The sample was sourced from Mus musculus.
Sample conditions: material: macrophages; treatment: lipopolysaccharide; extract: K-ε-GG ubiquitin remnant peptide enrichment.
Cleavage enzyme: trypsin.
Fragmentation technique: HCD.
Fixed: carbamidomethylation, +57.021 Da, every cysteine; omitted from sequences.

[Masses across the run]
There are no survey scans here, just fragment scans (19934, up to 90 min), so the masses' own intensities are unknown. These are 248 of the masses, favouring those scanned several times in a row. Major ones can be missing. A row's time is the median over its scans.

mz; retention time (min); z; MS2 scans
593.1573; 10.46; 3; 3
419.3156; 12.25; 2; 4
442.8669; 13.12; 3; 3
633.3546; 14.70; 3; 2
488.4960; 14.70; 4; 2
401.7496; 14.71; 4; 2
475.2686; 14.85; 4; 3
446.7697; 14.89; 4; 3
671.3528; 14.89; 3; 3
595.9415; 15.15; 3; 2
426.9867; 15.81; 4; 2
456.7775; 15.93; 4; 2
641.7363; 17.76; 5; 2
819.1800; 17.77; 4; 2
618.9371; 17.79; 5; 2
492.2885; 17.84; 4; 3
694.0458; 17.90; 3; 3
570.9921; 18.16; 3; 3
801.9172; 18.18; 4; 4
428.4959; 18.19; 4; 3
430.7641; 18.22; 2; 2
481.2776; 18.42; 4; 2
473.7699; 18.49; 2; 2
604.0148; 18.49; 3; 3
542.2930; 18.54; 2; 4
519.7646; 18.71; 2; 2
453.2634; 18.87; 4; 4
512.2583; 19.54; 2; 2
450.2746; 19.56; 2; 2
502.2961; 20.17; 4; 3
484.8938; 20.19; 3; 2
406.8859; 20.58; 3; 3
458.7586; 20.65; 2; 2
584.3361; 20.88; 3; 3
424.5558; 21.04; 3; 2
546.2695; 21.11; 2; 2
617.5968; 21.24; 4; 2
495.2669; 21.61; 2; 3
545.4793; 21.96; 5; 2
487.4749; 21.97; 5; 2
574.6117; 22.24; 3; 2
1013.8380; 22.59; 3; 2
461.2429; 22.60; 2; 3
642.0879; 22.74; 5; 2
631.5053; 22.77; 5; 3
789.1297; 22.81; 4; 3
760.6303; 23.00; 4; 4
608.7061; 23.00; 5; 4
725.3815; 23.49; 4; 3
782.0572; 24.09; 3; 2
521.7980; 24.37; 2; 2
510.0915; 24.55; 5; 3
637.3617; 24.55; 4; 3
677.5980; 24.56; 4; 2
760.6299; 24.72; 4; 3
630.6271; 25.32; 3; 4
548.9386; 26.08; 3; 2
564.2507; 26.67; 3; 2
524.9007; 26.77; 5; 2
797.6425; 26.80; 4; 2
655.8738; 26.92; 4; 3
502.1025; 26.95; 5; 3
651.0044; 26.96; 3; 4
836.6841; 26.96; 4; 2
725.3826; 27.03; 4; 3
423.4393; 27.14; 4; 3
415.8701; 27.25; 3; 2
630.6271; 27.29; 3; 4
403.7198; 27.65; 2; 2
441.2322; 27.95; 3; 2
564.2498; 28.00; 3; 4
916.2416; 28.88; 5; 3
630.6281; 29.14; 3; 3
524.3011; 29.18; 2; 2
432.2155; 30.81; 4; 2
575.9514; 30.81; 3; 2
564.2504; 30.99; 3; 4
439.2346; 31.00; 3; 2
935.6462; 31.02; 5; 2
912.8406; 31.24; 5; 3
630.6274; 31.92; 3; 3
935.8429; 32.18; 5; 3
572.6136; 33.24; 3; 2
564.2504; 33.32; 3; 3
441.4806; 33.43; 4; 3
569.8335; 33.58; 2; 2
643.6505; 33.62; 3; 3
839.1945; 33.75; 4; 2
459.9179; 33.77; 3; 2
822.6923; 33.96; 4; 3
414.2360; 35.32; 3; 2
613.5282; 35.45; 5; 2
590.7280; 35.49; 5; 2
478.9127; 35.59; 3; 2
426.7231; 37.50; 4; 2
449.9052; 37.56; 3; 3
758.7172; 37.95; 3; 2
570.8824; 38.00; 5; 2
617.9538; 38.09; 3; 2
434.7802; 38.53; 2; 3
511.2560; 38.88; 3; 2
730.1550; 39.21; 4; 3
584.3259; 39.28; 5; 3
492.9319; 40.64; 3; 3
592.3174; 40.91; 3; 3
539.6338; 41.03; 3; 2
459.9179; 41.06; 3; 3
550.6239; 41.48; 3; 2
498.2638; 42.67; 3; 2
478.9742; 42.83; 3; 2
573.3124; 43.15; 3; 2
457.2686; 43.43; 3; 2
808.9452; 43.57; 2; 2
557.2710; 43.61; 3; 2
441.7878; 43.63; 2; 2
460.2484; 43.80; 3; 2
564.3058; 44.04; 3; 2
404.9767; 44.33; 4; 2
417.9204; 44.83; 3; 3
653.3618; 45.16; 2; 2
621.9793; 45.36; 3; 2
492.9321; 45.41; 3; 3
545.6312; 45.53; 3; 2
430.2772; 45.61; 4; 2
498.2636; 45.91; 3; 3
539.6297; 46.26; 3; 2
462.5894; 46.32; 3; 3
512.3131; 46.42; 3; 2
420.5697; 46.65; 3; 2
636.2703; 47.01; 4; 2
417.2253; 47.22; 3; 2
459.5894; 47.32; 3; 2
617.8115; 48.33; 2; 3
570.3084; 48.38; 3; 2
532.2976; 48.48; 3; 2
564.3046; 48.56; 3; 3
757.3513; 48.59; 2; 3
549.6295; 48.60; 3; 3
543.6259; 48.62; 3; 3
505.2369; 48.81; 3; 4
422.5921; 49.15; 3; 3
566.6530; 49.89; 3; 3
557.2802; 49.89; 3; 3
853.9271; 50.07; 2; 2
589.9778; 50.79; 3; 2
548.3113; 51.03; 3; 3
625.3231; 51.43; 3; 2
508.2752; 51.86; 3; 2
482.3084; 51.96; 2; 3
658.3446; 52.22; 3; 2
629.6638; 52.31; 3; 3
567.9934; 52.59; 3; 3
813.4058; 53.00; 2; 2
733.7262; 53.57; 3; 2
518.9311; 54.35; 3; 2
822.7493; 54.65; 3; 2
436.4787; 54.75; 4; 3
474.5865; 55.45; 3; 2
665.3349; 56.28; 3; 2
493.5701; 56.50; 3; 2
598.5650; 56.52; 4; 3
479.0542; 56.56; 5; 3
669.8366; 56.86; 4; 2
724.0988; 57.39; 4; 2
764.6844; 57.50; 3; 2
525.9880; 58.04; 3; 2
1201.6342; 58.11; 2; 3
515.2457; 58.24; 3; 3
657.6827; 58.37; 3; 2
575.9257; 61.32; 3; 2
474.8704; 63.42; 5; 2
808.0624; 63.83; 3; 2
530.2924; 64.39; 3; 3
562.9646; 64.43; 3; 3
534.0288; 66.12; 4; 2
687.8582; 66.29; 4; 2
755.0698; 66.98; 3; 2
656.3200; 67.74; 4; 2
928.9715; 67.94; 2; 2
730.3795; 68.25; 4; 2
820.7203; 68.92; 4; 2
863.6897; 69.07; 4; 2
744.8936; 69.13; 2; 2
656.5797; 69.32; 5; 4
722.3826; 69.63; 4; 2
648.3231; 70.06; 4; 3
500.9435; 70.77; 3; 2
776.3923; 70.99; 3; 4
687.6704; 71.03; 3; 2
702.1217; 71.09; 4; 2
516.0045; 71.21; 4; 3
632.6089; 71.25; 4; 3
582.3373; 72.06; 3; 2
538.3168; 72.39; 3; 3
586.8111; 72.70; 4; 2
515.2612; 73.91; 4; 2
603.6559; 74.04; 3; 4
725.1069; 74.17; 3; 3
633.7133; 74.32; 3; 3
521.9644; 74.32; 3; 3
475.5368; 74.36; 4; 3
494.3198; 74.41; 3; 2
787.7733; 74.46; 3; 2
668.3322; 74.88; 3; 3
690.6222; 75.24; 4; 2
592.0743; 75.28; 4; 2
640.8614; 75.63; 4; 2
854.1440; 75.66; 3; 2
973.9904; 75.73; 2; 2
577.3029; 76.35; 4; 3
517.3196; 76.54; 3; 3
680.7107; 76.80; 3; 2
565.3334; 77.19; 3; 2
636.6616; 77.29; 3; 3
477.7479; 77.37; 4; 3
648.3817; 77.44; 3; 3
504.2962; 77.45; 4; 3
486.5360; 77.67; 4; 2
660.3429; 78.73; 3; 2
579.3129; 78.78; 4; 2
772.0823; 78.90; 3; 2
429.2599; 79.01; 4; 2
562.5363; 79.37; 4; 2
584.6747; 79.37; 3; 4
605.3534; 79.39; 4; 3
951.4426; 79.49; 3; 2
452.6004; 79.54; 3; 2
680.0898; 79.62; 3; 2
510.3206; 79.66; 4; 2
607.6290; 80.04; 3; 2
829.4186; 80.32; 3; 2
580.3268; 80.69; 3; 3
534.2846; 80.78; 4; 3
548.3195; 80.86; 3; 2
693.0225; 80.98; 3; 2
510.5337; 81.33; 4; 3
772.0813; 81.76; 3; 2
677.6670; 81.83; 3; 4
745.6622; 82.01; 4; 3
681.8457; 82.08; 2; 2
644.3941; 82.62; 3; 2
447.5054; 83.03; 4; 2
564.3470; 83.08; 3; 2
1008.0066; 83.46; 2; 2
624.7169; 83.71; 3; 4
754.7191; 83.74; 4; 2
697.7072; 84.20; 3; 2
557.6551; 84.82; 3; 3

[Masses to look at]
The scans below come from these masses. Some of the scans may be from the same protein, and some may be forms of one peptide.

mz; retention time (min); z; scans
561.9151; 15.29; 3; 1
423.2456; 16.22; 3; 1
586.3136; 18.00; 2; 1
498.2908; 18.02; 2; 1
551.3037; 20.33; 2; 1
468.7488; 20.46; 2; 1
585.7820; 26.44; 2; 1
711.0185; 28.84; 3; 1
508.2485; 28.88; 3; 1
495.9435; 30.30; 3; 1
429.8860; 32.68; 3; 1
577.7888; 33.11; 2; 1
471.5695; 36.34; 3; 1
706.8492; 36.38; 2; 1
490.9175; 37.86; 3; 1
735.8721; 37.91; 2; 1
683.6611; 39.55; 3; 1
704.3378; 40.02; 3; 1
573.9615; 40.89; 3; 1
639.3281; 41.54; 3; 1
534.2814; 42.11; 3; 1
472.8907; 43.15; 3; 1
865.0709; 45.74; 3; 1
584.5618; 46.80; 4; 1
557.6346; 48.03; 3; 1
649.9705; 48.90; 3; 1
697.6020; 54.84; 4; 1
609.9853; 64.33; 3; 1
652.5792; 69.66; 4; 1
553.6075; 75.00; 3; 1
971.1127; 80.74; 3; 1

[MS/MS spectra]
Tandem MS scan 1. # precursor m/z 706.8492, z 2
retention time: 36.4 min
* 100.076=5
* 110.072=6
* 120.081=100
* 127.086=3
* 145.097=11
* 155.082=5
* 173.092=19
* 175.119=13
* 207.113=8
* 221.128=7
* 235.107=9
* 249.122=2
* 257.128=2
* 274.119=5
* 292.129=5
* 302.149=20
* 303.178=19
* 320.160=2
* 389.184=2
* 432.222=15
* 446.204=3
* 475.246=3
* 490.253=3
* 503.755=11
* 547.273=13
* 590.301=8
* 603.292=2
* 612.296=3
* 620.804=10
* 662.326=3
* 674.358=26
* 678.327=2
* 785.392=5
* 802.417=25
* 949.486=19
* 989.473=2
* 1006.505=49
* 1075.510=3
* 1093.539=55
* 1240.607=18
Best candidate: ATFSGFQK[GG]EQR 99%
Protein: Protein C-ets-2 (Ets2, P15037)
Assigned peaks: 120.081 Imm-F, 145.097 a2, 155.082 b2-H2O, 173.092 b2, 175.119 y1, 207.113 internal FS-CO, 221.128 internal TF-CO, 235.107 internal FS, 249.122 internal TF, 274.119 internal FSG-H2O, 292.129 internal FSG, 302.149 b3-H2O, 303.178 y2, 320.160 b3, 389.184 b4-H2O, 432.222 y3, 446.204 b5-H2O, 475.246 y6^2, 503.755 y7^2, 547.273 y8^2, 612.296 y9-NH3^2, 620.804 y9^2, 662.326 y10-H2O^2, 674.358 y4, 785.392 y5-NH3, 802.417 y5, 949.486 y6, 989.473 y7-NH3, 1006.505 y7, 1093.539 y8, 1240.607 y9

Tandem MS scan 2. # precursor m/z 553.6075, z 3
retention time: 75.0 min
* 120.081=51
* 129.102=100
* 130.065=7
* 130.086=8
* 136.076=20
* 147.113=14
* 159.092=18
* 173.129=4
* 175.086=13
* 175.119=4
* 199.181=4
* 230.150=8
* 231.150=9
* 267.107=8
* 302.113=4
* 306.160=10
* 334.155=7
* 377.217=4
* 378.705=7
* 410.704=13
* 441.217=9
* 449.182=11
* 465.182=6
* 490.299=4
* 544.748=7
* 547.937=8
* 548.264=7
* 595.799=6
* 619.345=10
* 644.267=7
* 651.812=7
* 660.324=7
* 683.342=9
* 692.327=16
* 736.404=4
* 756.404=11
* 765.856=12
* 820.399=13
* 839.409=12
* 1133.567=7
Best candidate: KFWDYVHEIFM[Oxidation]K 99%
Protein: GDP-fucose protein O-fucosyltransferase 4 (Fut11, Q8BHC9)
Assigned peaks: 120.081 Imm-F, 129.102 y1-H2O, 130.086 y1-NH3, 136.076 Imm-Y, 147.113 y1, 159.092 Imm-W, 230.150 y2-CH4SO, 267.107 internal HE, 302.113 internal WD, 306.160 internal FW-CO, 334.155 internal FW, 377.217 y3-CH4SO, 378.705 y6-CH4SO^2, 410.704 y6^2, 441.217 y3, 449.182 internal FWD, 490.299 y4-CH4SO, 544.748 b8-NH3^2, 619.345 y5-CH4SO, 660.324 y10-CH4SO^2, 683.342 y5, 692.327 y10^2, 756.404 y6-CH4SO, 765.856 y11^2, 820.399 y6, 839.409 b6, 1133.567 y9-CH4SO

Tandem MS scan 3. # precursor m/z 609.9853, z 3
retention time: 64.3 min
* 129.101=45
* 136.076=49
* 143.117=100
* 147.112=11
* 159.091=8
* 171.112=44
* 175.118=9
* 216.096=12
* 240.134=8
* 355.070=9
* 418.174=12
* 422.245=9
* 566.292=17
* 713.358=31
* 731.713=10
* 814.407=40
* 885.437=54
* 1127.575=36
Best candidate: AVMSQALK[GG]ATFSGFQK 99%
Protein: Protein C-ets-2 (Ets2, P15037)
Assigned peaks: 129.101 y1-H2O, 143.117 a2, 147.112 y1, 171.112 b2, 216.096 internal SQ, 240.134 y4^2, 418.174 internal MSQA, 422.245 y3, 566.292 y5, 713.358 y6, 814.407 y7, 885.437 y8, 1127.575 y9

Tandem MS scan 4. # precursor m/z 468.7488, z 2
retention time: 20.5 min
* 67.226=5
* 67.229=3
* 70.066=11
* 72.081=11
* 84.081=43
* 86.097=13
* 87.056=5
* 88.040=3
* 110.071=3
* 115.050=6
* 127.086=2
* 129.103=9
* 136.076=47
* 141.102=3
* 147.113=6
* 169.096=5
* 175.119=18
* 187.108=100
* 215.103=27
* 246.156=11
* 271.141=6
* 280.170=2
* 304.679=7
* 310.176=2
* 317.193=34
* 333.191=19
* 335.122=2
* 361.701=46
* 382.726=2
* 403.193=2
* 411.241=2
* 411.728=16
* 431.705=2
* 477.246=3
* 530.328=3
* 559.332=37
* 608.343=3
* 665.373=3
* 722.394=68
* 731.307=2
Best candidate: DVYK[GG]AAR 99%
Protein: HEAT repeat-containing protein 5A (Heatr5a, Q5PRF0)
Assigned peaks: 72.081 Imm-V, 88.040 a1, 136.076 Imm-Y, 175.119 y1, 187.108 a2, 215.103 b2, 246.156 y2, 280.170 y4^2, 317.193 y3, 361.701 y5^2, 477.246 internal YK[GG]A, 559.332 y4, 722.394 y5

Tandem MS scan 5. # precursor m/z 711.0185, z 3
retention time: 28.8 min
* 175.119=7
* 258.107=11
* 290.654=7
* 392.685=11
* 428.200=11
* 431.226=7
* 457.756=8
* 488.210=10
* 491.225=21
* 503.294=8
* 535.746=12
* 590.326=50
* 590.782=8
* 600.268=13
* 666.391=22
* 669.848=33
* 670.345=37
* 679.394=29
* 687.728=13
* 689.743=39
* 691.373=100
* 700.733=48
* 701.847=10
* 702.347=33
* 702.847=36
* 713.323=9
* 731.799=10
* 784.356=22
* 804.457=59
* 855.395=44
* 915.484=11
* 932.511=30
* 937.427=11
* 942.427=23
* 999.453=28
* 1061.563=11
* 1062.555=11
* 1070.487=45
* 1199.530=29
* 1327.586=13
Best candidate: DSERPQAASGAEQLTSK[GG]NK 99%
Protein: Centromere-associated protein E (Cenpe, Q6RT24)
Assigned peaks: 258.107 internal EQ, 392.685 b7^2, 428.200 b8^2, 431.226 internal TSK[GG], 457.756 y7-H2O^2, 488.210 b4, 491.225 b10-H2O^2, 503.294 y3, 535.746 b11^2, 590.326 y4, 600.268 b12^2, 691.373 y5, 713.323 b6, 784.356 b7, 804.457 y6, 855.395 b8, 915.484 y7-NH3, 932.511 y7, 942.427 b9, 999.453 b10, 1061.563 y8, 1070.487 b11, 1199.530 b12, 1327.586 b13

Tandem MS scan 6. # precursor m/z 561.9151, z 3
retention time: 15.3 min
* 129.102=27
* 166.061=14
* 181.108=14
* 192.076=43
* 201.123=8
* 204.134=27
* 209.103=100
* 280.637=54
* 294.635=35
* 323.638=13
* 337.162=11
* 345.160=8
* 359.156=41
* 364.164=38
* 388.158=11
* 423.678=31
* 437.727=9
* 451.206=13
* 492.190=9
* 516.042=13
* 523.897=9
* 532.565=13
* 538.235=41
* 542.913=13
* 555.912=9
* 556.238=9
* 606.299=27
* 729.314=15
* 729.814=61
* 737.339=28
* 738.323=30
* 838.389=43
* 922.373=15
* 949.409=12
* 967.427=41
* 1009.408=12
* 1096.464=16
Best candidate: AHQNHEETMK[GG]CGK 99%
Protein: Centromere-associated protein E (Cenpe, Q6RT24)
Assigned peaks: 129.102 y1-H2O, 181.108 a2, 204.134 y2, 209.103 b2, 294.635 b5^2, 337.162 b3, 359.156 b6^2, 364.164 y3, 423.678 b7^2, 451.206 b4, 538.235 y12^3, 555.912 precursor-H2O^3, 556.238 precursor-NH3^3, 606.299 y4, 729.314 y11-H2O^2, 729.814 y11-NH3^2, 737.339 y5, 738.323 y11^2, 838.389 y6, 967.427 y7, 1096.464 y8

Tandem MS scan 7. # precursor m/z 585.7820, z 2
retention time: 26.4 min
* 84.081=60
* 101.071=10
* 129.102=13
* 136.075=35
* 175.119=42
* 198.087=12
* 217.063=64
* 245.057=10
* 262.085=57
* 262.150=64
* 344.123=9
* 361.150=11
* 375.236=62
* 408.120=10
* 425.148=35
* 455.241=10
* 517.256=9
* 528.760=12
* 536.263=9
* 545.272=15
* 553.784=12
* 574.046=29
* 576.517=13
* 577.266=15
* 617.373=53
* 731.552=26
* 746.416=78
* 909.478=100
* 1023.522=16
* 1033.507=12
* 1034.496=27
Best candidate: M[Oxidation]NYEK[GG]LSR 99%
Protein: Protein C-ets-2 (Ets2, P15037) (or a close relative)
Assigned peaks: 136.075 Imm-Y, 175.119 y1, 198.087 b2-CH4SO, 245.057 b2-NH3, 262.085 b2, 262.150 y2, 361.150 b3-CH4SO, 375.236 y3, 408.120 b3-NH3, 425.148 b3, 455.241 y6^2, 553.784 precursor-CH4SO^2, 577.266 precursor-NH3^2, 617.373 y4, 746.416 y5, 909.478 y6, 1023.522 y7

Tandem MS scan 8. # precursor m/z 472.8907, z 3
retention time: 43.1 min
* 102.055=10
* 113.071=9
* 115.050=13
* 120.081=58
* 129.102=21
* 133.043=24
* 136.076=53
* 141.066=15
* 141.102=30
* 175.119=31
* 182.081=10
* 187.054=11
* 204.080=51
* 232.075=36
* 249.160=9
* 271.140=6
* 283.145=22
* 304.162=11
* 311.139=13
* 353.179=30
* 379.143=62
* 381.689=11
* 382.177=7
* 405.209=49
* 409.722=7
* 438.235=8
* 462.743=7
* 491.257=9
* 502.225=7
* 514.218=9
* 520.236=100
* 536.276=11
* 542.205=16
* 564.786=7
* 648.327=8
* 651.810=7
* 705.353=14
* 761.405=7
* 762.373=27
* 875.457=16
Best candidate: CAFYLK[GG]DTER 99%
Protein: Recombining binding protein suppressor of hairless (Rbpj, P31266)
Assigned peaks: 102.055 Imm-E, 120.081 Imm-F, 133.043 a1, 136.076 Imm-Y, 175.119 y1, 204.080 a2, 232.075 b2, 283.145 internal FY-CO, 304.162 y2, 311.139 internal FY, 379.143 b3, 381.689 y5^2, 382.177 internal AFY, 405.209 y3, 438.235 y6^2, 502.225 y4-H2O, 520.236 y4, 542.205 b4, 762.373 y5, 875.457 y6

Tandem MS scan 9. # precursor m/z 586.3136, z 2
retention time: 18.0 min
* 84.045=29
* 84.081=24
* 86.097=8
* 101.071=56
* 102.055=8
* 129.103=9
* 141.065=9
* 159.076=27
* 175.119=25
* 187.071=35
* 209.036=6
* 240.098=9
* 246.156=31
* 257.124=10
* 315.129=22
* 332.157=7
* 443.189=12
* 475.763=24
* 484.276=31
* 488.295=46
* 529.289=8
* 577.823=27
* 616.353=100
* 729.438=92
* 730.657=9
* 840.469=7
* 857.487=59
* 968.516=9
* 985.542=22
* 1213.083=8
Best candidate: GEQQIQK[GG]AR 99%
Protein: FACT complex subunit SPT16 (Supt16h, Q920B9)
Assigned peaks: 84.045 Imm-E-H2O, 86.097 Imm-L/I, 101.071 Imm-Q, 102.055 Imm-E, 159.076 a2, 175.119 y1, 187.071 b2, 246.156 y2, 257.124 internal QQ, 315.129 b3, 443.189 b4, 488.295 y3, 616.353 y4, 729.438 y5, 840.469 y6-NH3, 857.487 y6, 968.516 y7-NH3, 985.542 y7

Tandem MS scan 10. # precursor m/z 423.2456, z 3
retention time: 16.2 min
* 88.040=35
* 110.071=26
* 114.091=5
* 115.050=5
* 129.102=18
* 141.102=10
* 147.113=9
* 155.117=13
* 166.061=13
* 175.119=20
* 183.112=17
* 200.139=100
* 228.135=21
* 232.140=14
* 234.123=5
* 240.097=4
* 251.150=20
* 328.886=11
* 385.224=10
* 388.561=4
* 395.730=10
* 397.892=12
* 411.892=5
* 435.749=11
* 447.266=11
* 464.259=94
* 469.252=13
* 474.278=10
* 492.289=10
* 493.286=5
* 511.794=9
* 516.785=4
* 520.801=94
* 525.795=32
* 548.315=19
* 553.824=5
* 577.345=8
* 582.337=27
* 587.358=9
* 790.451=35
Best candidate: NIIHK[GG]TSGKR 98%
Protein: Protein C-ets-2 (Ets2, P15037)
Assigned peaks: 110.071 Imm-H, 175.119 y1, 200.139 a2, 228.135 b2, 251.150 internal IH, 395.730 y6^2, 447.266 y4, 464.259 y7^2, 493.286 internal IHK[GG], 511.794 y8-H2O^2, 520.801 y8^2, 548.315 y5, 577.345 y9^2, 790.451 y6

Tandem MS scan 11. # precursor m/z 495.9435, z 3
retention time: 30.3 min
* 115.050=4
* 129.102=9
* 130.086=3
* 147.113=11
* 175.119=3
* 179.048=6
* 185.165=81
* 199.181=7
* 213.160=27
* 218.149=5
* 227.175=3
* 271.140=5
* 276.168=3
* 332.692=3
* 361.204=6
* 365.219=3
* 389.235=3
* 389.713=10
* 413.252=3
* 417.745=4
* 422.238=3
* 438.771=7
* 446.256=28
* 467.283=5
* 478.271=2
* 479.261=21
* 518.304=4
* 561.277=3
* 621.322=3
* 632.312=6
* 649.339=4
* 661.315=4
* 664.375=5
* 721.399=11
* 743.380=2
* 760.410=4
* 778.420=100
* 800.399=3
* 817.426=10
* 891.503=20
Best candidate: ILQNSLGGNAK[GG]TR 90%
Protein: Centromere-associated protein E (Cenpe, Q6RT24)
Assigned peaks: 175.119 y1, 199.181 a2, 227.175 b2, 276.168 y2, 518.304 y3, 621.322 y11-H2O^2, 743.380 y6-NH3, 760.410 y6, 800.399 y7-NH3, 817.426 y7

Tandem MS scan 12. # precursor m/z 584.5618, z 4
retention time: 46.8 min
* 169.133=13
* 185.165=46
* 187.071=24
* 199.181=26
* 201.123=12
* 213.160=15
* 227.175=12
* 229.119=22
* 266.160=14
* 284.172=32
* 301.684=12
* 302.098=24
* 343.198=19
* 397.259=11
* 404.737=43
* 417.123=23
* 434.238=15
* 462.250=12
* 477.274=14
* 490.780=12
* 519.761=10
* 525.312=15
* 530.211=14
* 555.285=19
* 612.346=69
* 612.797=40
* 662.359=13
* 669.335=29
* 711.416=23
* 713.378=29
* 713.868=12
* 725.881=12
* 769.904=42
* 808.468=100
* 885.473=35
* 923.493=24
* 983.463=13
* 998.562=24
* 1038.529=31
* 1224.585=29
Best candidate: KVDK[GG]QTALLDADDPVSQLHK 90%; alternatively K[GG]VDKQTALLDADDPVSQLHK 10%
Protein: Recombining binding protein suppressor of hairless (Rbpj, P31266)
Assigned peaks (top candidate): 187.071 internal DA, 199.181 internal LL-CO, 201.123 internal LD-CO, 227.175 internal LL, 229.119 internal LD, 266.160 y2-H2O, 284.172 y2, 302.098 internal DAD, 343.198 b3, 397.259 y3, 404.737 y7^2, 417.123 internal DADD, 434.238 b7-H2O^2, 462.250 y8^2, 490.780 b8-H2O^2, 519.761 y9^2, 525.312 y4, 555.285 y10^2, 612.346 y5, 612.797 y11^2, 662.359 internal PVSQLH, 669.335 y12^2, 711.416 y6, 725.881 y13^2, 808.468 y7, 885.473 b7, 923.493 y8, 998.562 b8, 1038.529 y9, 1224.585 y11

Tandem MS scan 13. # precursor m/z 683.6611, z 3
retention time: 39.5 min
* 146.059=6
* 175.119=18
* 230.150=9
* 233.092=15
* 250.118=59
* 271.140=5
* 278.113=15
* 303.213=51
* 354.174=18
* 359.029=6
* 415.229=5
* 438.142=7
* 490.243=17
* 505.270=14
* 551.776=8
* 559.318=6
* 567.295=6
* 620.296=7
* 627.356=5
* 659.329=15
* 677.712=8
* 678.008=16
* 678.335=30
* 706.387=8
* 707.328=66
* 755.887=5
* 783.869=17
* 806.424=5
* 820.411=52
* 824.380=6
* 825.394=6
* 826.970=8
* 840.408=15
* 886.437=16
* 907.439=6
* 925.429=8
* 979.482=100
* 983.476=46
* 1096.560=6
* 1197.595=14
Best candidate: NYCTAK[GG]TLYISDSDKR 99%
Protein: Recombining binding protein suppressor of hairless (Rbpj, P31266)
Assigned peaks: 175.119 y1, 250.118 a2, 278.113 b2, 303.213 y2, 354.174 y6^2, 415.229 internal TAK[GG], 438.142 b3, 505.270 y4, 620.296 y5, 707.328 y6, 755.887 y12^2, 806.424 y13^2, 820.411 y7, 886.437 y14^2, 983.476 y8, 1096.560 y9, 1197.595 y10

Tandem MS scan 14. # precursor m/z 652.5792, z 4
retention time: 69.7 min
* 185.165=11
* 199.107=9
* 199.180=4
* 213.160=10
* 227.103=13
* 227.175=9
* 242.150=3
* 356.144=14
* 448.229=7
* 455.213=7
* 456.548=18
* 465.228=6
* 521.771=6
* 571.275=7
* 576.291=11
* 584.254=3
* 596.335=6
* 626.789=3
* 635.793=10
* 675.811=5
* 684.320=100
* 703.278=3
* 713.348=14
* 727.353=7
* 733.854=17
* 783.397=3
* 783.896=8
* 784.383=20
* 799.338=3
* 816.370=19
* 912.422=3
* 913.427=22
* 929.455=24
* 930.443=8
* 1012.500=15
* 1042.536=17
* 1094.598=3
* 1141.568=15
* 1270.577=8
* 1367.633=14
Best candidate: GK[GG]NCELLLVVPEEVEAHQSWR 99%
Protein: Josephin-1 (Josd1, Q9DBJ6)
Assigned peaks: 185.165 internal LV-CO, 199.107 internal PE-CO, 199.180 internal LL-CO, 213.160 internal LV, 227.103 internal PE, 227.175 internal LL, 356.144 internal PEE, 448.229 y3, 455.213 internal VPEE, 456.548 y11^3, 465.228 b7^2, 521.771 b8^2, 571.275 y9^2, 576.291 y4, 584.254 internal PEEVE, 626.789 y10-H2O^2, 635.793 y10^2, 675.811 y11-NH3^2, 684.320 y11^2, 703.278 b5, 713.348 y5, 733.854 y12^2, 783.397 y13^2, 784.383 y6, 799.338 b6-NH3, 816.370 b6, 912.422 b7-NH3, 913.427 y7, 929.455 b7, 1012.500 y8, 1042.536 b8, 1270.577 y10, 1367.633 y11

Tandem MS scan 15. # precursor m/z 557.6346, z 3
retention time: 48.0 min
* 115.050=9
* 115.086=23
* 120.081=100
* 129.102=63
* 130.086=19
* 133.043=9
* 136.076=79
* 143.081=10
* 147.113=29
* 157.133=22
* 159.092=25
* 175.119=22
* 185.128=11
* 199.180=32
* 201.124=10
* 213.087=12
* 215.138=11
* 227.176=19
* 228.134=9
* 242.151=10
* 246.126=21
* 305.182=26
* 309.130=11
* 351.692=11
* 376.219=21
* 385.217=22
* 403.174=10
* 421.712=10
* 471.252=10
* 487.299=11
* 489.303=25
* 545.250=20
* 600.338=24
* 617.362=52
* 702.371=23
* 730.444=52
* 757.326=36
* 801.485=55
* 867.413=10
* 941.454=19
Best candidate: AAK[GG]CPDIAIQLAGTK 99%
Protein: Glutathione synthetase (Gss, P51855)
Assigned peaks: 115.086 a2, 129.102 y1-H2O, 130.086 y1-NH3, 133.043 Imm-C(cam), 143.081 b2, 147.113 y1, 157.133 internal IA-CO, 185.128 internal IA, 213.087 internal PD, 242.151 internal IQ, 305.182 y3, 376.219 y4, 385.217 b3, 403.174 internal K[GG]C, 489.303 y5, 545.250 b4, 600.338 y6-NH3, 617.362 y6, 730.444 y7, 757.326 b6, 801.485 y8, 941.454 b8

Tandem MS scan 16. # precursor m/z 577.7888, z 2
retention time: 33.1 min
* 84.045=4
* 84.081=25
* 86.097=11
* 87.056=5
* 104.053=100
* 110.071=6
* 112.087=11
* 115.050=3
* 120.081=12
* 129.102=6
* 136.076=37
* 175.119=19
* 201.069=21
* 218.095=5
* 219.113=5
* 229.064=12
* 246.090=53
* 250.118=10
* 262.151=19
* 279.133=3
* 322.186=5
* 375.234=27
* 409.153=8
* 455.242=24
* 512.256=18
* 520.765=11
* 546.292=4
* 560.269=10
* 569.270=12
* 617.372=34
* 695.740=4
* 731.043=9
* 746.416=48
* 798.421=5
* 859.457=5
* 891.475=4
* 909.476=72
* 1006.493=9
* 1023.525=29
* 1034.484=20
Compared with scan 7, the neutral mass is about 15.99 Da lighter. Shared peaks include scan 7's y1, y2, y3, y4, y5, y6, y6^2 and y7. Shifted by that mass: that scan's b3 to 409.153.
Best candidate: MNYEK[GG]LSR 90%
Protein: Protein C-ets-2 (Ets2, P15037) (or a close relative)
Assigned peaks: 84.045 Imm-E-H2O, 86.097 Imm-L/I, 87.056 Imm-N, 104.053 Imm-M, 112.087 Imm-R-NH3, 136.076 Imm-Y, 175.119 y1, 218.095 a2, 229.064 b2-NH3, 246.090 b2, 262.151 y2, 375.234 y3, 409.153 b3, 455.242 y6^2, 569.270 precursor-NH3^2, 617.372 y4, 746.416 y5, 891.475 y6-H2O, 909.476 y6, 1006.493 y7-NH3, 1023.525 y7

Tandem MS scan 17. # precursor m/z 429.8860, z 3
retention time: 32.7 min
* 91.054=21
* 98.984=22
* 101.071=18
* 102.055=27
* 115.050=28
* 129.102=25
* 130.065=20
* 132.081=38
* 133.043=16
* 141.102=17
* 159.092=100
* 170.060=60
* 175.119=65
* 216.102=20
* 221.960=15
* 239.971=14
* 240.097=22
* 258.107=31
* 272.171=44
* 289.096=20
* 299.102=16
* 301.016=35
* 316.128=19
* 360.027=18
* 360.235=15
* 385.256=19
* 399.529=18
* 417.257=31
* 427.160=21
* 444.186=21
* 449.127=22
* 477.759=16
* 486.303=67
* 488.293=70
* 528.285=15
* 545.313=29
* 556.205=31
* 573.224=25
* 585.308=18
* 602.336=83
Best candidate: WEQELNAK[GG]R 99%
Protein: Histone-lysine N-methyltransferase SUV39H1 (Suv39h1, O54864)
Assigned peaks: 101.071 Imm-Q, 102.055 Imm-E, 159.092 Imm-W, 175.119 y1, 240.097 internal EQ-H2O, 258.107 internal EQ, 316.128 b2, 417.257 y2, 427.160 b3-NH3, 444.186 b3, 477.759 y7-H2O^2, 488.293 y3, 556.205 b4-NH3, 573.224 b4, 585.308 y4-NH3, 602.336 y4

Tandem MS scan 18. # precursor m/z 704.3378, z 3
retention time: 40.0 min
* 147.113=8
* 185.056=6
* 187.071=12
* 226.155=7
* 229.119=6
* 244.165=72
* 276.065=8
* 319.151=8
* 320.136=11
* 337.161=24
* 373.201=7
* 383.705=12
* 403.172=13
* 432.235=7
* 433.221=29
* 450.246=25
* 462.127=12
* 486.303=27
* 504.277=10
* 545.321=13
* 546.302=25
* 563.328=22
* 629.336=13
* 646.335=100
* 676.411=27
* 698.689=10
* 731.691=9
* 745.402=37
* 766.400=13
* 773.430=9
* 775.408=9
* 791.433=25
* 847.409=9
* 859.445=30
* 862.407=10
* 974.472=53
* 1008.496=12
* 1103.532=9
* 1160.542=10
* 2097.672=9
Best candidate: QAHILLDCGEDNVCK[GG]PK 99%
Protein: Integrin alpha-V (Itgav, P43406)
Assigned peaks: 147.113 y1, 187.071 internal GE, 226.155 y2-H2O, 229.119 internal LD, 244.165 y2, 276.065 internal DC, 319.151 b3-H2O, 320.136 b3-NH3, 337.161 b3, 373.201 y5^2, 432.235 b4-H2O, 433.221 b4-NH3, 450.246 b4, 462.127 internal DCGE, 486.303 y3, 545.321 b5-H2O, 546.302 b5-NH3, 563.328 b5, 646.335 y4, 676.411 b6, 745.402 y5, 773.430 b7-H2O, 791.433 b7, 859.445 y6, 974.472 y7, 1008.496 b9, 1160.542 y9

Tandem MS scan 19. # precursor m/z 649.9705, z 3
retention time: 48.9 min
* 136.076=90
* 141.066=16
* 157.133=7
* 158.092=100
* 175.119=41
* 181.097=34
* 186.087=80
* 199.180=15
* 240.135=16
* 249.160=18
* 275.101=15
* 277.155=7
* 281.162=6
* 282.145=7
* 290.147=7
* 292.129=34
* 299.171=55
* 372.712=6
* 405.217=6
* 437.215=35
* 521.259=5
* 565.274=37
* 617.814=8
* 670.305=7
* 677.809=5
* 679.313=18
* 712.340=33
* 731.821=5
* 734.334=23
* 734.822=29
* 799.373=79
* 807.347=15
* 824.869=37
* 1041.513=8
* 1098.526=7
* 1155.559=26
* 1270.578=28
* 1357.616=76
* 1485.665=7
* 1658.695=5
Best candidate: NAIYQSDGGK[GG]SFQFDR as its M+1 isotope 99%
Protein: Centromere-associated protein E (Cenpe, Q6RT24)
Assigned peaks: 136.076 Imm-Y, 158.092 a2, 175.119 y1, 186.087 b2, 249.160 internal IY-CO, 277.155 internal IY, 281.162 b3-H2O, 282.145 b3-NH3, 290.147 y2, 292.129 internal YQ, 299.171 b3, 437.215 y3, 521.259 y7^2, 565.274 y4, 670.305 y11-H2O^2, 679.313 y11^2, 712.340 y5, 734.334 y12-H2O^2, 734.822 y12-NH3^2, 799.373 y6, 824.869 y13^2, 1041.513 y7, 1098.526 y8, 1155.559 y9, 1270.578 y10, 1357.616 y11, 1485.665 y12

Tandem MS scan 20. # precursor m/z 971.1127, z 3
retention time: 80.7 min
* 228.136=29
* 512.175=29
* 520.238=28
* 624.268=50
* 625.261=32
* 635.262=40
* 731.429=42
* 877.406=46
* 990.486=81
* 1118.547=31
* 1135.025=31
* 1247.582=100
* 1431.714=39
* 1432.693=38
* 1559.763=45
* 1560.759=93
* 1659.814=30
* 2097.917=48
Best candidate: EGGGNNLYGEEMVQALEQLK[GG]DSEER as its M+2 isotope 75%; alternatively EGGGNNLYGEEMVQ[Deamidated]ALEQLK[GG]DSEER as its M+1 isotope 15%
Protein: Glutathione synthetase (Gss, P51855)
Assigned peaks (top candidate): 228.136 internal NL, 512.175 b6-NH3, 520.238 y4, 624.268 b7-H2O, 625.261 b7-NH3, 635.262 y5, 877.406 y6, 990.486 y7, 1118.547 y8, 1247.582 y9, 1431.714 y11, 1559.763 y12, 1560.759 y12 isotope

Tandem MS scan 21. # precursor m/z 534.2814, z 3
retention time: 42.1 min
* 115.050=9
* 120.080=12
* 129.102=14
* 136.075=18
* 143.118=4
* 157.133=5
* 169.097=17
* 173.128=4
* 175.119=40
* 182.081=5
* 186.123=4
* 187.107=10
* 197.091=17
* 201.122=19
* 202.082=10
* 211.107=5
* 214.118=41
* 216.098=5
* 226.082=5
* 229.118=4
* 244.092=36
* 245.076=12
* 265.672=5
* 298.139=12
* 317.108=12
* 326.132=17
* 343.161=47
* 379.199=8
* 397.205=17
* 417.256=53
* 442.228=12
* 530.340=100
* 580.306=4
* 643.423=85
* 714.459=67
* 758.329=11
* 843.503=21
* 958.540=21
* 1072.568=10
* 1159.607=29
Best candidate: VNEVSNDEALLK[GG]R 99%
Protein: Centromere-associated protein E (Cenpe, Q6RT24)
Assigned peaks: 169.097 internal VS-H2O, 175.119 y1, 186.123 a2, 187.107 internal VS, 197.091 b2-NH3, 201.122 internal EV-CO, 202.082 internal SN, 211.107 internal EV-H2O, 214.118 b2, 216.098 internal NE-CO, 226.082 internal NE-H2O, 229.118 internal EV, 244.092 internal NE, 245.076 internal DE, 265.672 y3^2, 317.108 internal SND, 326.132 b3-NH3, 343.161 b3, 417.256 y2, 442.228 b4, 530.340 y3, 580.306 y9^2, 643.423 y4, 714.459 y5, 758.329 b7, 843.503 y6, 1072.568 y8, 1159.607 y9

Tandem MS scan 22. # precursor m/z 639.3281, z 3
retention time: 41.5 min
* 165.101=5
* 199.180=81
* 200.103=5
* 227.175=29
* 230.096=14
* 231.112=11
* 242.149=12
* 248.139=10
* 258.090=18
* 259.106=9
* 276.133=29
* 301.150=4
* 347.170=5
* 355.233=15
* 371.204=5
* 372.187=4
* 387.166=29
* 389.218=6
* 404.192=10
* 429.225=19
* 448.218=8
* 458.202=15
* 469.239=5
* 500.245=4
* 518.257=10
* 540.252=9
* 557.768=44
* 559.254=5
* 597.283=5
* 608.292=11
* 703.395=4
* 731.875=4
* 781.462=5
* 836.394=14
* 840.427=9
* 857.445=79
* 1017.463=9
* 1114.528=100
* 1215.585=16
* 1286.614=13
Best candidate: IIQFQATPCPK[GG]EQNK 99%
Protein: Recombining binding protein suppressor of hairless (Rbpj, P31266)
Assigned peaks: 199.180 a2, 200.103 internal QA, 227.175 b2, 230.096 internal PC-CO, 242.149 internal IQ, 248.139 internal QF-CO, 258.090 internal PC, 276.133 internal QF, 301.150 internal QAT, 347.170 internal FQA, 355.233 b3, 371.204 y3-H2O, 372.187 y3-NH3, 389.218 y3, 404.192 internal QFQ, 429.225 y6^2, 448.218 internal FQAT, 469.239 internal PK[GG]E, 500.245 y4-H2O, 518.257 y4, 557.768 y8^2, 597.283 internal PCPK[GG], 608.292 y9^2, 836.394 y13-H2O^2, 840.427 y6-NH3, 857.445 y6, 1114.528 y8, 1215.585 y9, 1286.614 y10

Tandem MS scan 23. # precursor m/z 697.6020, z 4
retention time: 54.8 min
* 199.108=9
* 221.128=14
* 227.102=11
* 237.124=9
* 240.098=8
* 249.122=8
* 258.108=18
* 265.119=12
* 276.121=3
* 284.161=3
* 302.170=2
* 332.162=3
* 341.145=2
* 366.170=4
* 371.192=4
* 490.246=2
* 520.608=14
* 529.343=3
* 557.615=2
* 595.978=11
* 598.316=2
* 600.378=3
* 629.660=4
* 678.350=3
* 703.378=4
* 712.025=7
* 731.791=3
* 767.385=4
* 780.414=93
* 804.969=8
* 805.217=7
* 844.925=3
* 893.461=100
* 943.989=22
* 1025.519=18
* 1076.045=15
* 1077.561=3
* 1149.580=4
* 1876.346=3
Best candidate: STSLTFTYTPEPGPRPHCSAAGAILR 90%
Protein: Recombining binding protein suppressor of hairless (Rbpj, P31266)
Assigned peaks: 199.108 internal TP, 221.128 internal TF-CO, 227.102 internal PE, 237.124 internal TY-CO, 249.122 internal TF, 258.108 b3-H2O, 265.119 internal TY, 276.121 b3, 284.161 internal TSL-H2O, 302.170 internal TSL, 371.192 b4-H2O, 490.246 b5, 520.608 y15^3, 529.343 y5, 595.978 y17^3, 600.378 y6, 629.660 y18^3, 703.378 y13^2, 780.414 y15^2, 844.925 y16^2, 893.461 y17^2, 943.989 y18^2, 1025.519 y19^2, 1076.045 y20^2, 1149.580 y21^2

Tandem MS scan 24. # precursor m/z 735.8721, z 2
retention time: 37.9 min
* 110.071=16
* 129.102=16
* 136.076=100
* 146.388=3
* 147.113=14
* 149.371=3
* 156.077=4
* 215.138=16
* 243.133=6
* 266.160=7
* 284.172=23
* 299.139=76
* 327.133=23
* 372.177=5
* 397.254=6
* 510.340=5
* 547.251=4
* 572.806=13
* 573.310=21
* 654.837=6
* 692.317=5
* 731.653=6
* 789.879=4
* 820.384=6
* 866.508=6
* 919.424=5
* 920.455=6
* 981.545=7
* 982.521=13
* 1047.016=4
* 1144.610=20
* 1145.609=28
Best candidate: YYYDK[GG]NIIHK 99%
Protein: Protein C-ets-2 (Ets2, P15037) (or a close relative)
Assigned peaks: 110.071 Imm-H, 129.102 y1-H2O, 136.076 Imm-Y, 147.113 y1, 266.160 y2-H2O, 284.172 y2, 299.139 a2, 327.133 b2, 397.254 y3, 510.340 y4, 572.806 y8^2, 981.545 y7, 1144.610 y8

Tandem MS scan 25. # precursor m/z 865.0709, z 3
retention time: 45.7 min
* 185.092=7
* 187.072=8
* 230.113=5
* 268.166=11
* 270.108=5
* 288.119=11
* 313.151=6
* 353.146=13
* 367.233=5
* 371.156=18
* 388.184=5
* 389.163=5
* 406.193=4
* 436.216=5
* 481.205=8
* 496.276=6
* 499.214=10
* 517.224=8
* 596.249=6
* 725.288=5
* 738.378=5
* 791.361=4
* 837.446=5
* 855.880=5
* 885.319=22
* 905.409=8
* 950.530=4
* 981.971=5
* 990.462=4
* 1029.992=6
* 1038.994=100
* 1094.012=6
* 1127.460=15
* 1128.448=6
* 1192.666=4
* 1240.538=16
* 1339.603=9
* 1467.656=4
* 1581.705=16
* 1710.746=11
Best candidate: AN[Deamidated]TTQPGIVEGGQVLK[GG]CECSSSR 90%
Protein: Integrin alpha-V (Itgav, P43406)
Assigned peaks: 187.072 b2, 230.113 internal TQ, 268.166 internal PGI, 270.108 b3-H2O, 288.119 b3, 367.233 internal PGIV, 371.156 b4-H2O, 389.163 b4, 436.216 y4, 496.276 internal PGIVE, 499.214 b5-H2O, 517.224 b5, 596.249 y5, 725.288 y6, 791.361 y13^2, 855.880 y14^2, 885.319 y7, 905.409 y15^2, 981.971 y17-NH3^2, 990.462 y17^2, 1029.992 y18-H2O^2, 1038.994 y18^2, 1094.012 y19-H2O^2, 1127.460 y8, 1240.538 y9, 1339.603 y10, 1467.656 y11, 1581.705 y13, 1710.746 y14

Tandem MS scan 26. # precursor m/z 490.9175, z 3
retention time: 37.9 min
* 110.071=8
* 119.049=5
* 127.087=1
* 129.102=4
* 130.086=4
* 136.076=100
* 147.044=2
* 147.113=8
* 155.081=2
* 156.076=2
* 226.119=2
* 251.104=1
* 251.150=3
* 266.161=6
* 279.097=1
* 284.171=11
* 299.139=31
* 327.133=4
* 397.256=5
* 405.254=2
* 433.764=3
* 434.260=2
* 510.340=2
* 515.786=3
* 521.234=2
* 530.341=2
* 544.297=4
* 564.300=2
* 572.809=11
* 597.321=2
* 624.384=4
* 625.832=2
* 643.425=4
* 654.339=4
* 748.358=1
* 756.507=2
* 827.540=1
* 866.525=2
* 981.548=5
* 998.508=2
Same neutral mass as scan 24, at another charge and at about the same time. The peaks in common include scan 24's b2, y1, y2, y3, y4, y7 and y8^2.
Best candidate: YYYDK[GG]NIIHK 99%
Protein: Protein C-ets-2 (Ets2, P15037) (or a close relative)
Assigned peaks: 110.071 Imm-H, 129.102 y1-H2O, 130.086 y1-NH3, 136.076 Imm-Y, 147.113 y1, 251.104 internal YD-CO, 251.150 internal IH, 266.161 y2-H2O, 279.097 internal YD, 284.171 y2, 299.139 a2, 327.133 b2, 397.256 y3, 433.764 y6^2, 510.340 y4, 521.234 internal YDK[GG], 564.300 y8-NH3^2, 572.809 y8^2, 624.384 y5, 654.339 y9^2, 866.525 y6, 981.548 y7

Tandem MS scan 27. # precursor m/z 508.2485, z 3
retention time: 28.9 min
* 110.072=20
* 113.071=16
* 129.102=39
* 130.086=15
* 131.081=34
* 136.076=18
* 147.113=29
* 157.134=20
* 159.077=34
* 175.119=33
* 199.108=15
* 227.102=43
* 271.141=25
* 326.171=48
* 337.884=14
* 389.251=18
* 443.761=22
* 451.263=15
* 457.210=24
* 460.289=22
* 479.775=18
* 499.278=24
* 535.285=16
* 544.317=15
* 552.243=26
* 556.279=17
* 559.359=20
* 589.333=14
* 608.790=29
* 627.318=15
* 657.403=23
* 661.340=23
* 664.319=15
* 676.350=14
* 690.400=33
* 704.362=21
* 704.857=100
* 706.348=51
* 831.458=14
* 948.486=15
Best candidate: ASGDMLK[GG]GNSSVSR 90%
Protein: HEAT repeat-containing protein 5A (Heatr5a, Q5PRF0)
Assigned peaks: 131.081 a2, 159.077 b2, 175.119 y1, 535.285 y5, 706.348 y7, 948.486 y8

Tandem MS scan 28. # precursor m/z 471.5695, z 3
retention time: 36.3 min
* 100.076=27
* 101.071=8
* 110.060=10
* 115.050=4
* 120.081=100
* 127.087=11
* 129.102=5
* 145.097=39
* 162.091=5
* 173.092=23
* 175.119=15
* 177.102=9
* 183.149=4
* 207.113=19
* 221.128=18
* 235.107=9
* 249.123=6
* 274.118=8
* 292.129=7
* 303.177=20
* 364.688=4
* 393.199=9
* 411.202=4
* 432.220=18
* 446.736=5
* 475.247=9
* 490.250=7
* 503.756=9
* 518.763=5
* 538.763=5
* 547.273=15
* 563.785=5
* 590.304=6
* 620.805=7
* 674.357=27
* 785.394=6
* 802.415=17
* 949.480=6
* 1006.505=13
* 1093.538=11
The same neutral mass as scan 1, at another charge and at about the same time. Shared peaks include scan 1's y5, y6, y6^2, y7, y7^2, y8, y8^2 and y9^2.
Best candidate: ATFSGFQK[GG]EQR 99%
Protein: Protein C-ets-2 (Ets2, P15037)
Assigned peaks: 101.071 Imm-Q, 120.081 Imm-F, 145.097 a2, 173.092 b2, 175.119 y1, 207.113 internal FS-CO, 221.128 internal TF-CO, 235.107 internal FS, 249.123 internal TF, 274.118 internal FSG-H2O, 292.129 internal FSG, 303.177 y2, 393.199 y5-NH3^2, 432.220 y3, 475.247 y6^2, 503.756 y7^2, 538.763 y8-NH3^2, 547.273 y8^2, 620.805 y9^2, 674.357 y4, 785.394 y5-NH3, 802.415 y5, 949.480 y6, 1006.505 y7, 1093.538 y8

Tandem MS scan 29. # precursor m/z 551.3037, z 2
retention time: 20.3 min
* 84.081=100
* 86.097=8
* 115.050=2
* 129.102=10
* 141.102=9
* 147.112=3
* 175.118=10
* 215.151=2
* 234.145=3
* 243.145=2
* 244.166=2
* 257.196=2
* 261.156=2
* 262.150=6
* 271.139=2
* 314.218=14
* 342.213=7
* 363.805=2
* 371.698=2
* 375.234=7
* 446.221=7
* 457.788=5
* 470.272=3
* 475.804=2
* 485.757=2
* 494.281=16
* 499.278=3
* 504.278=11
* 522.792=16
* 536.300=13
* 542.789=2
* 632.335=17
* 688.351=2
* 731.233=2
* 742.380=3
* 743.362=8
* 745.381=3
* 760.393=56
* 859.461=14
Best candidate: K[GG]VQQELSR 99%
Protein: Glutathione synthetase (Gss, P51855)
Assigned peaks: 86.097 Imm-L/I, 175.118 y1, 215.151 a1, 262.150 y2, 314.218 a2, 342.213 b2, 371.698 y6-H2O^2, 375.234 y3, 470.272 b3, 504.278 y4, 542.789 precursor-NH3^2, 632.335 y5, 742.380 y6-H2O, 743.362 y6-NH3, 760.393 y6, 859.461 y7

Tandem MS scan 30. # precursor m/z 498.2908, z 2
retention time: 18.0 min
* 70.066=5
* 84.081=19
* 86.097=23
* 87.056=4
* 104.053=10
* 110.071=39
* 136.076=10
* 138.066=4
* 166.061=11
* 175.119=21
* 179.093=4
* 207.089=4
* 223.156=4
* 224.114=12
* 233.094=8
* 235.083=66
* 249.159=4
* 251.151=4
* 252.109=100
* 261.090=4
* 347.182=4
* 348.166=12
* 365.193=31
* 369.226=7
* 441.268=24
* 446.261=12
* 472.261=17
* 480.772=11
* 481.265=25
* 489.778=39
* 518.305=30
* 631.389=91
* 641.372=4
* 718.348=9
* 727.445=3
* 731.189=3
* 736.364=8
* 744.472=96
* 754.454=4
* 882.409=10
Best candidate: NHLITK[GG]R 99%
Protein: Integrin alpha-V (Itgav, P43406)
Assigned peaks: 86.097 Imm-L/I, 87.056 a1, 110.071 Imm-H, 175.119 y1, 223.156 internal HL-CO, 224.114 a2, 235.083 b2-NH3, 251.151 internal HL, 252.109 b2, 347.182 b3-H2O, 348.166 b3-NH3, 365.193 b3, 441.268 y6^2, 489.778 precursor-NH3^2, 518.305 y3, 631.389 y4, 727.445 y5-NH3, 744.472 y5

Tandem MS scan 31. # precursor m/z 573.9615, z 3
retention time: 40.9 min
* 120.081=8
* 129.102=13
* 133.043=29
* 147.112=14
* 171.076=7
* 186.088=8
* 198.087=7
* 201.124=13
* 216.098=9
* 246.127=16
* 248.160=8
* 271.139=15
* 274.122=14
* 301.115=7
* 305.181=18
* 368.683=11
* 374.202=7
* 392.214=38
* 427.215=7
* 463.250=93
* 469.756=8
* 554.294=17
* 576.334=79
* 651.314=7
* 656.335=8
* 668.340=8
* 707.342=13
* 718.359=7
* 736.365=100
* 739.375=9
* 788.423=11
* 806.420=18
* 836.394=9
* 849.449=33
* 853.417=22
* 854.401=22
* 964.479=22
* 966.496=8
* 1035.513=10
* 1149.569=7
Best candidate: QSLK[GG]NADLCIASGTK 99%
Protein: Recombining binding protein suppressor of hairless (Rbpj, P31266)
Assigned peaks: 129.102 y1-H2O, 133.043 Imm-C(cam), 147.112 y1, 186.088 internal NA, 198.087 b2-H2O, 201.124 internal SL, 216.098 b2, 246.127 internal LC-CO, 248.160 y2, 274.122 internal LC, 301.115 internal NAD, 305.181 y3, 368.683 y7^2, 374.202 y4-H2O, 392.214 y4, 427.215 b7-H2O^2, 463.250 y5, 554.294 b4-NH3, 576.334 y6, 668.340 b5-NH3, 718.359 y7-H2O, 736.365 y7, 739.375 b6-NH3, 849.449 y8, 853.417 b7-H2O, 854.401 b7-NH3, 964.479 y9, 966.496 b8-H2O, 1035.513 y10

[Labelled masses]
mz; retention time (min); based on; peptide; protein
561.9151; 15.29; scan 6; AHQNHEETMK[GG]CGK; Cenpe
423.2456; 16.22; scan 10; NIIHK[GG]TSGKR; Ets2
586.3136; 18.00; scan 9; GEQQIQK[GG]AR; Supt16h
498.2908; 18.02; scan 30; NHLITK[GG]R; Itgav
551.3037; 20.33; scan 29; K[GG]VQQELSR; Gss
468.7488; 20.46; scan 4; DVYK[GG]AAR; Heatr5a
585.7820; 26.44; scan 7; M[Oxidation]NYEK[GG]LSR; Ets2 (or a close relative)
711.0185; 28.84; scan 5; DSERPQAASGAEQLTSK[GG]NK; Cenpe
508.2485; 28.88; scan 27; ASGDMLK[GG]GNSSVSR; Heatr5a
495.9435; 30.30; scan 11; ILQNSLGGNAK[GG]TR; Cenpe
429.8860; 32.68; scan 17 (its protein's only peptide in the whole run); WEQELNAK[GG]R; Suv39h1 (rests on one peptide)
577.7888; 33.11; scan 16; MNYEK[GG]LSR; Ets2 (or a close relative)
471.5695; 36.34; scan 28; ATFSGFQK[GG]EQR; Ets2
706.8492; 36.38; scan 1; ATFSGFQK[GG]EQR; Ets2
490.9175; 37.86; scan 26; YYYDK[GG]NIIHK; Ets2 (or a close relative)
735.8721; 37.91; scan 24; YYYDK[GG]NIIHK; Ets2 (or a close relative)
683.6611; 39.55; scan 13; NYCTAK[GG]TLYISDSDKR; Rbpj
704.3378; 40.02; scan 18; QAHILLDCGEDNVCK[GG]PK; Itgav
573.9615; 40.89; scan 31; QSLK[GG]NADLCIASGTK; Rbpj
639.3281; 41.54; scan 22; IIQFQATPCPK[GG]EQNK; Rbpj
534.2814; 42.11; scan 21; VNEVSNDEALLK[GG]R; Cenpe
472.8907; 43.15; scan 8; CAFYLK[GG]DTER; Rbpj
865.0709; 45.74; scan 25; AN[Deamidated]TTQPGIVEGGQVLK[GG]CECSSSR; Itgav
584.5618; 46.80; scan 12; KVDK[GG]QTALLDADDPVSQLHK (site uncertain); Rbpj
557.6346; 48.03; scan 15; AAK[GG]CPDIAIQLAGTK; Gss
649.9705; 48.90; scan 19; NAIYQSDGGK[GG]SFQFDR as its M+1 isotope; Cenpe
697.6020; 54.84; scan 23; STSLTFTYTPEPGPRPHCSAAGAILR; Rbpj
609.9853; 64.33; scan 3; AVMSQALK[GG]ATFSGFQK; Ets2
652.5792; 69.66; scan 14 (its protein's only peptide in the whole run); GK[GG]NCELLLVVPEEVEAHQSWR; Josd1 (rests on one peptide)
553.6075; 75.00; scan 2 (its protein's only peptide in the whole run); KFWDYVHEIFM[Oxidation]K; Fut11 (rests on one peptide)
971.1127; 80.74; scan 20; EGGGNNLYGEEMVQALEQLK[GG]DSEER as its M+2 isotope (uncertain); Gss

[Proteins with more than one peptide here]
- Scans 1, 3, 7, 10, 16, 24, 26 and 28: 5 peptides of Protein C-ets-2 (Ets2, P15037). These scans cover residues 77-95, 411-418 and 422-436 of its 468 residues. 2 of the peptides could also come from a close relative.
- Scans 4 and 27: 2 peptides of HEAT repeat-containing protein 5A (Heatr5a, Q5PRF0). These scans cover residues 177-183 and 289-302 of its 2038 residues.
- Scans 5, 6, 11, 19 and 21: 5 peptides of Centromere-associated protein E (Cenpe, Q6RT24). These scans cover residues 36-51, 291-303, 335-347, 1904-1916 and 2203-2221 of its 2474 residues.
- Scans 8, 12, 13, 22, 23 and 31: 6 peptides of Recombining binding protein suppressor of hairless (Rbpj, P31266). These scans cover residues 147-162, 198-212, 292-321, 331-345 and 463-488 of its 526 residues.
- Scans 15, 20 and 29: 3 peptides of Glutathione synthetase (Gss, P51855). These scans cover residues 291-313 and 368-392 of its 474 residues.
- Scans 18, 25 and 30: 3 peptides of Integrin alpha-V (Itgav, P43406). These scans cover residues 73-95, 619-635 and 880-886 of its 1044 residues.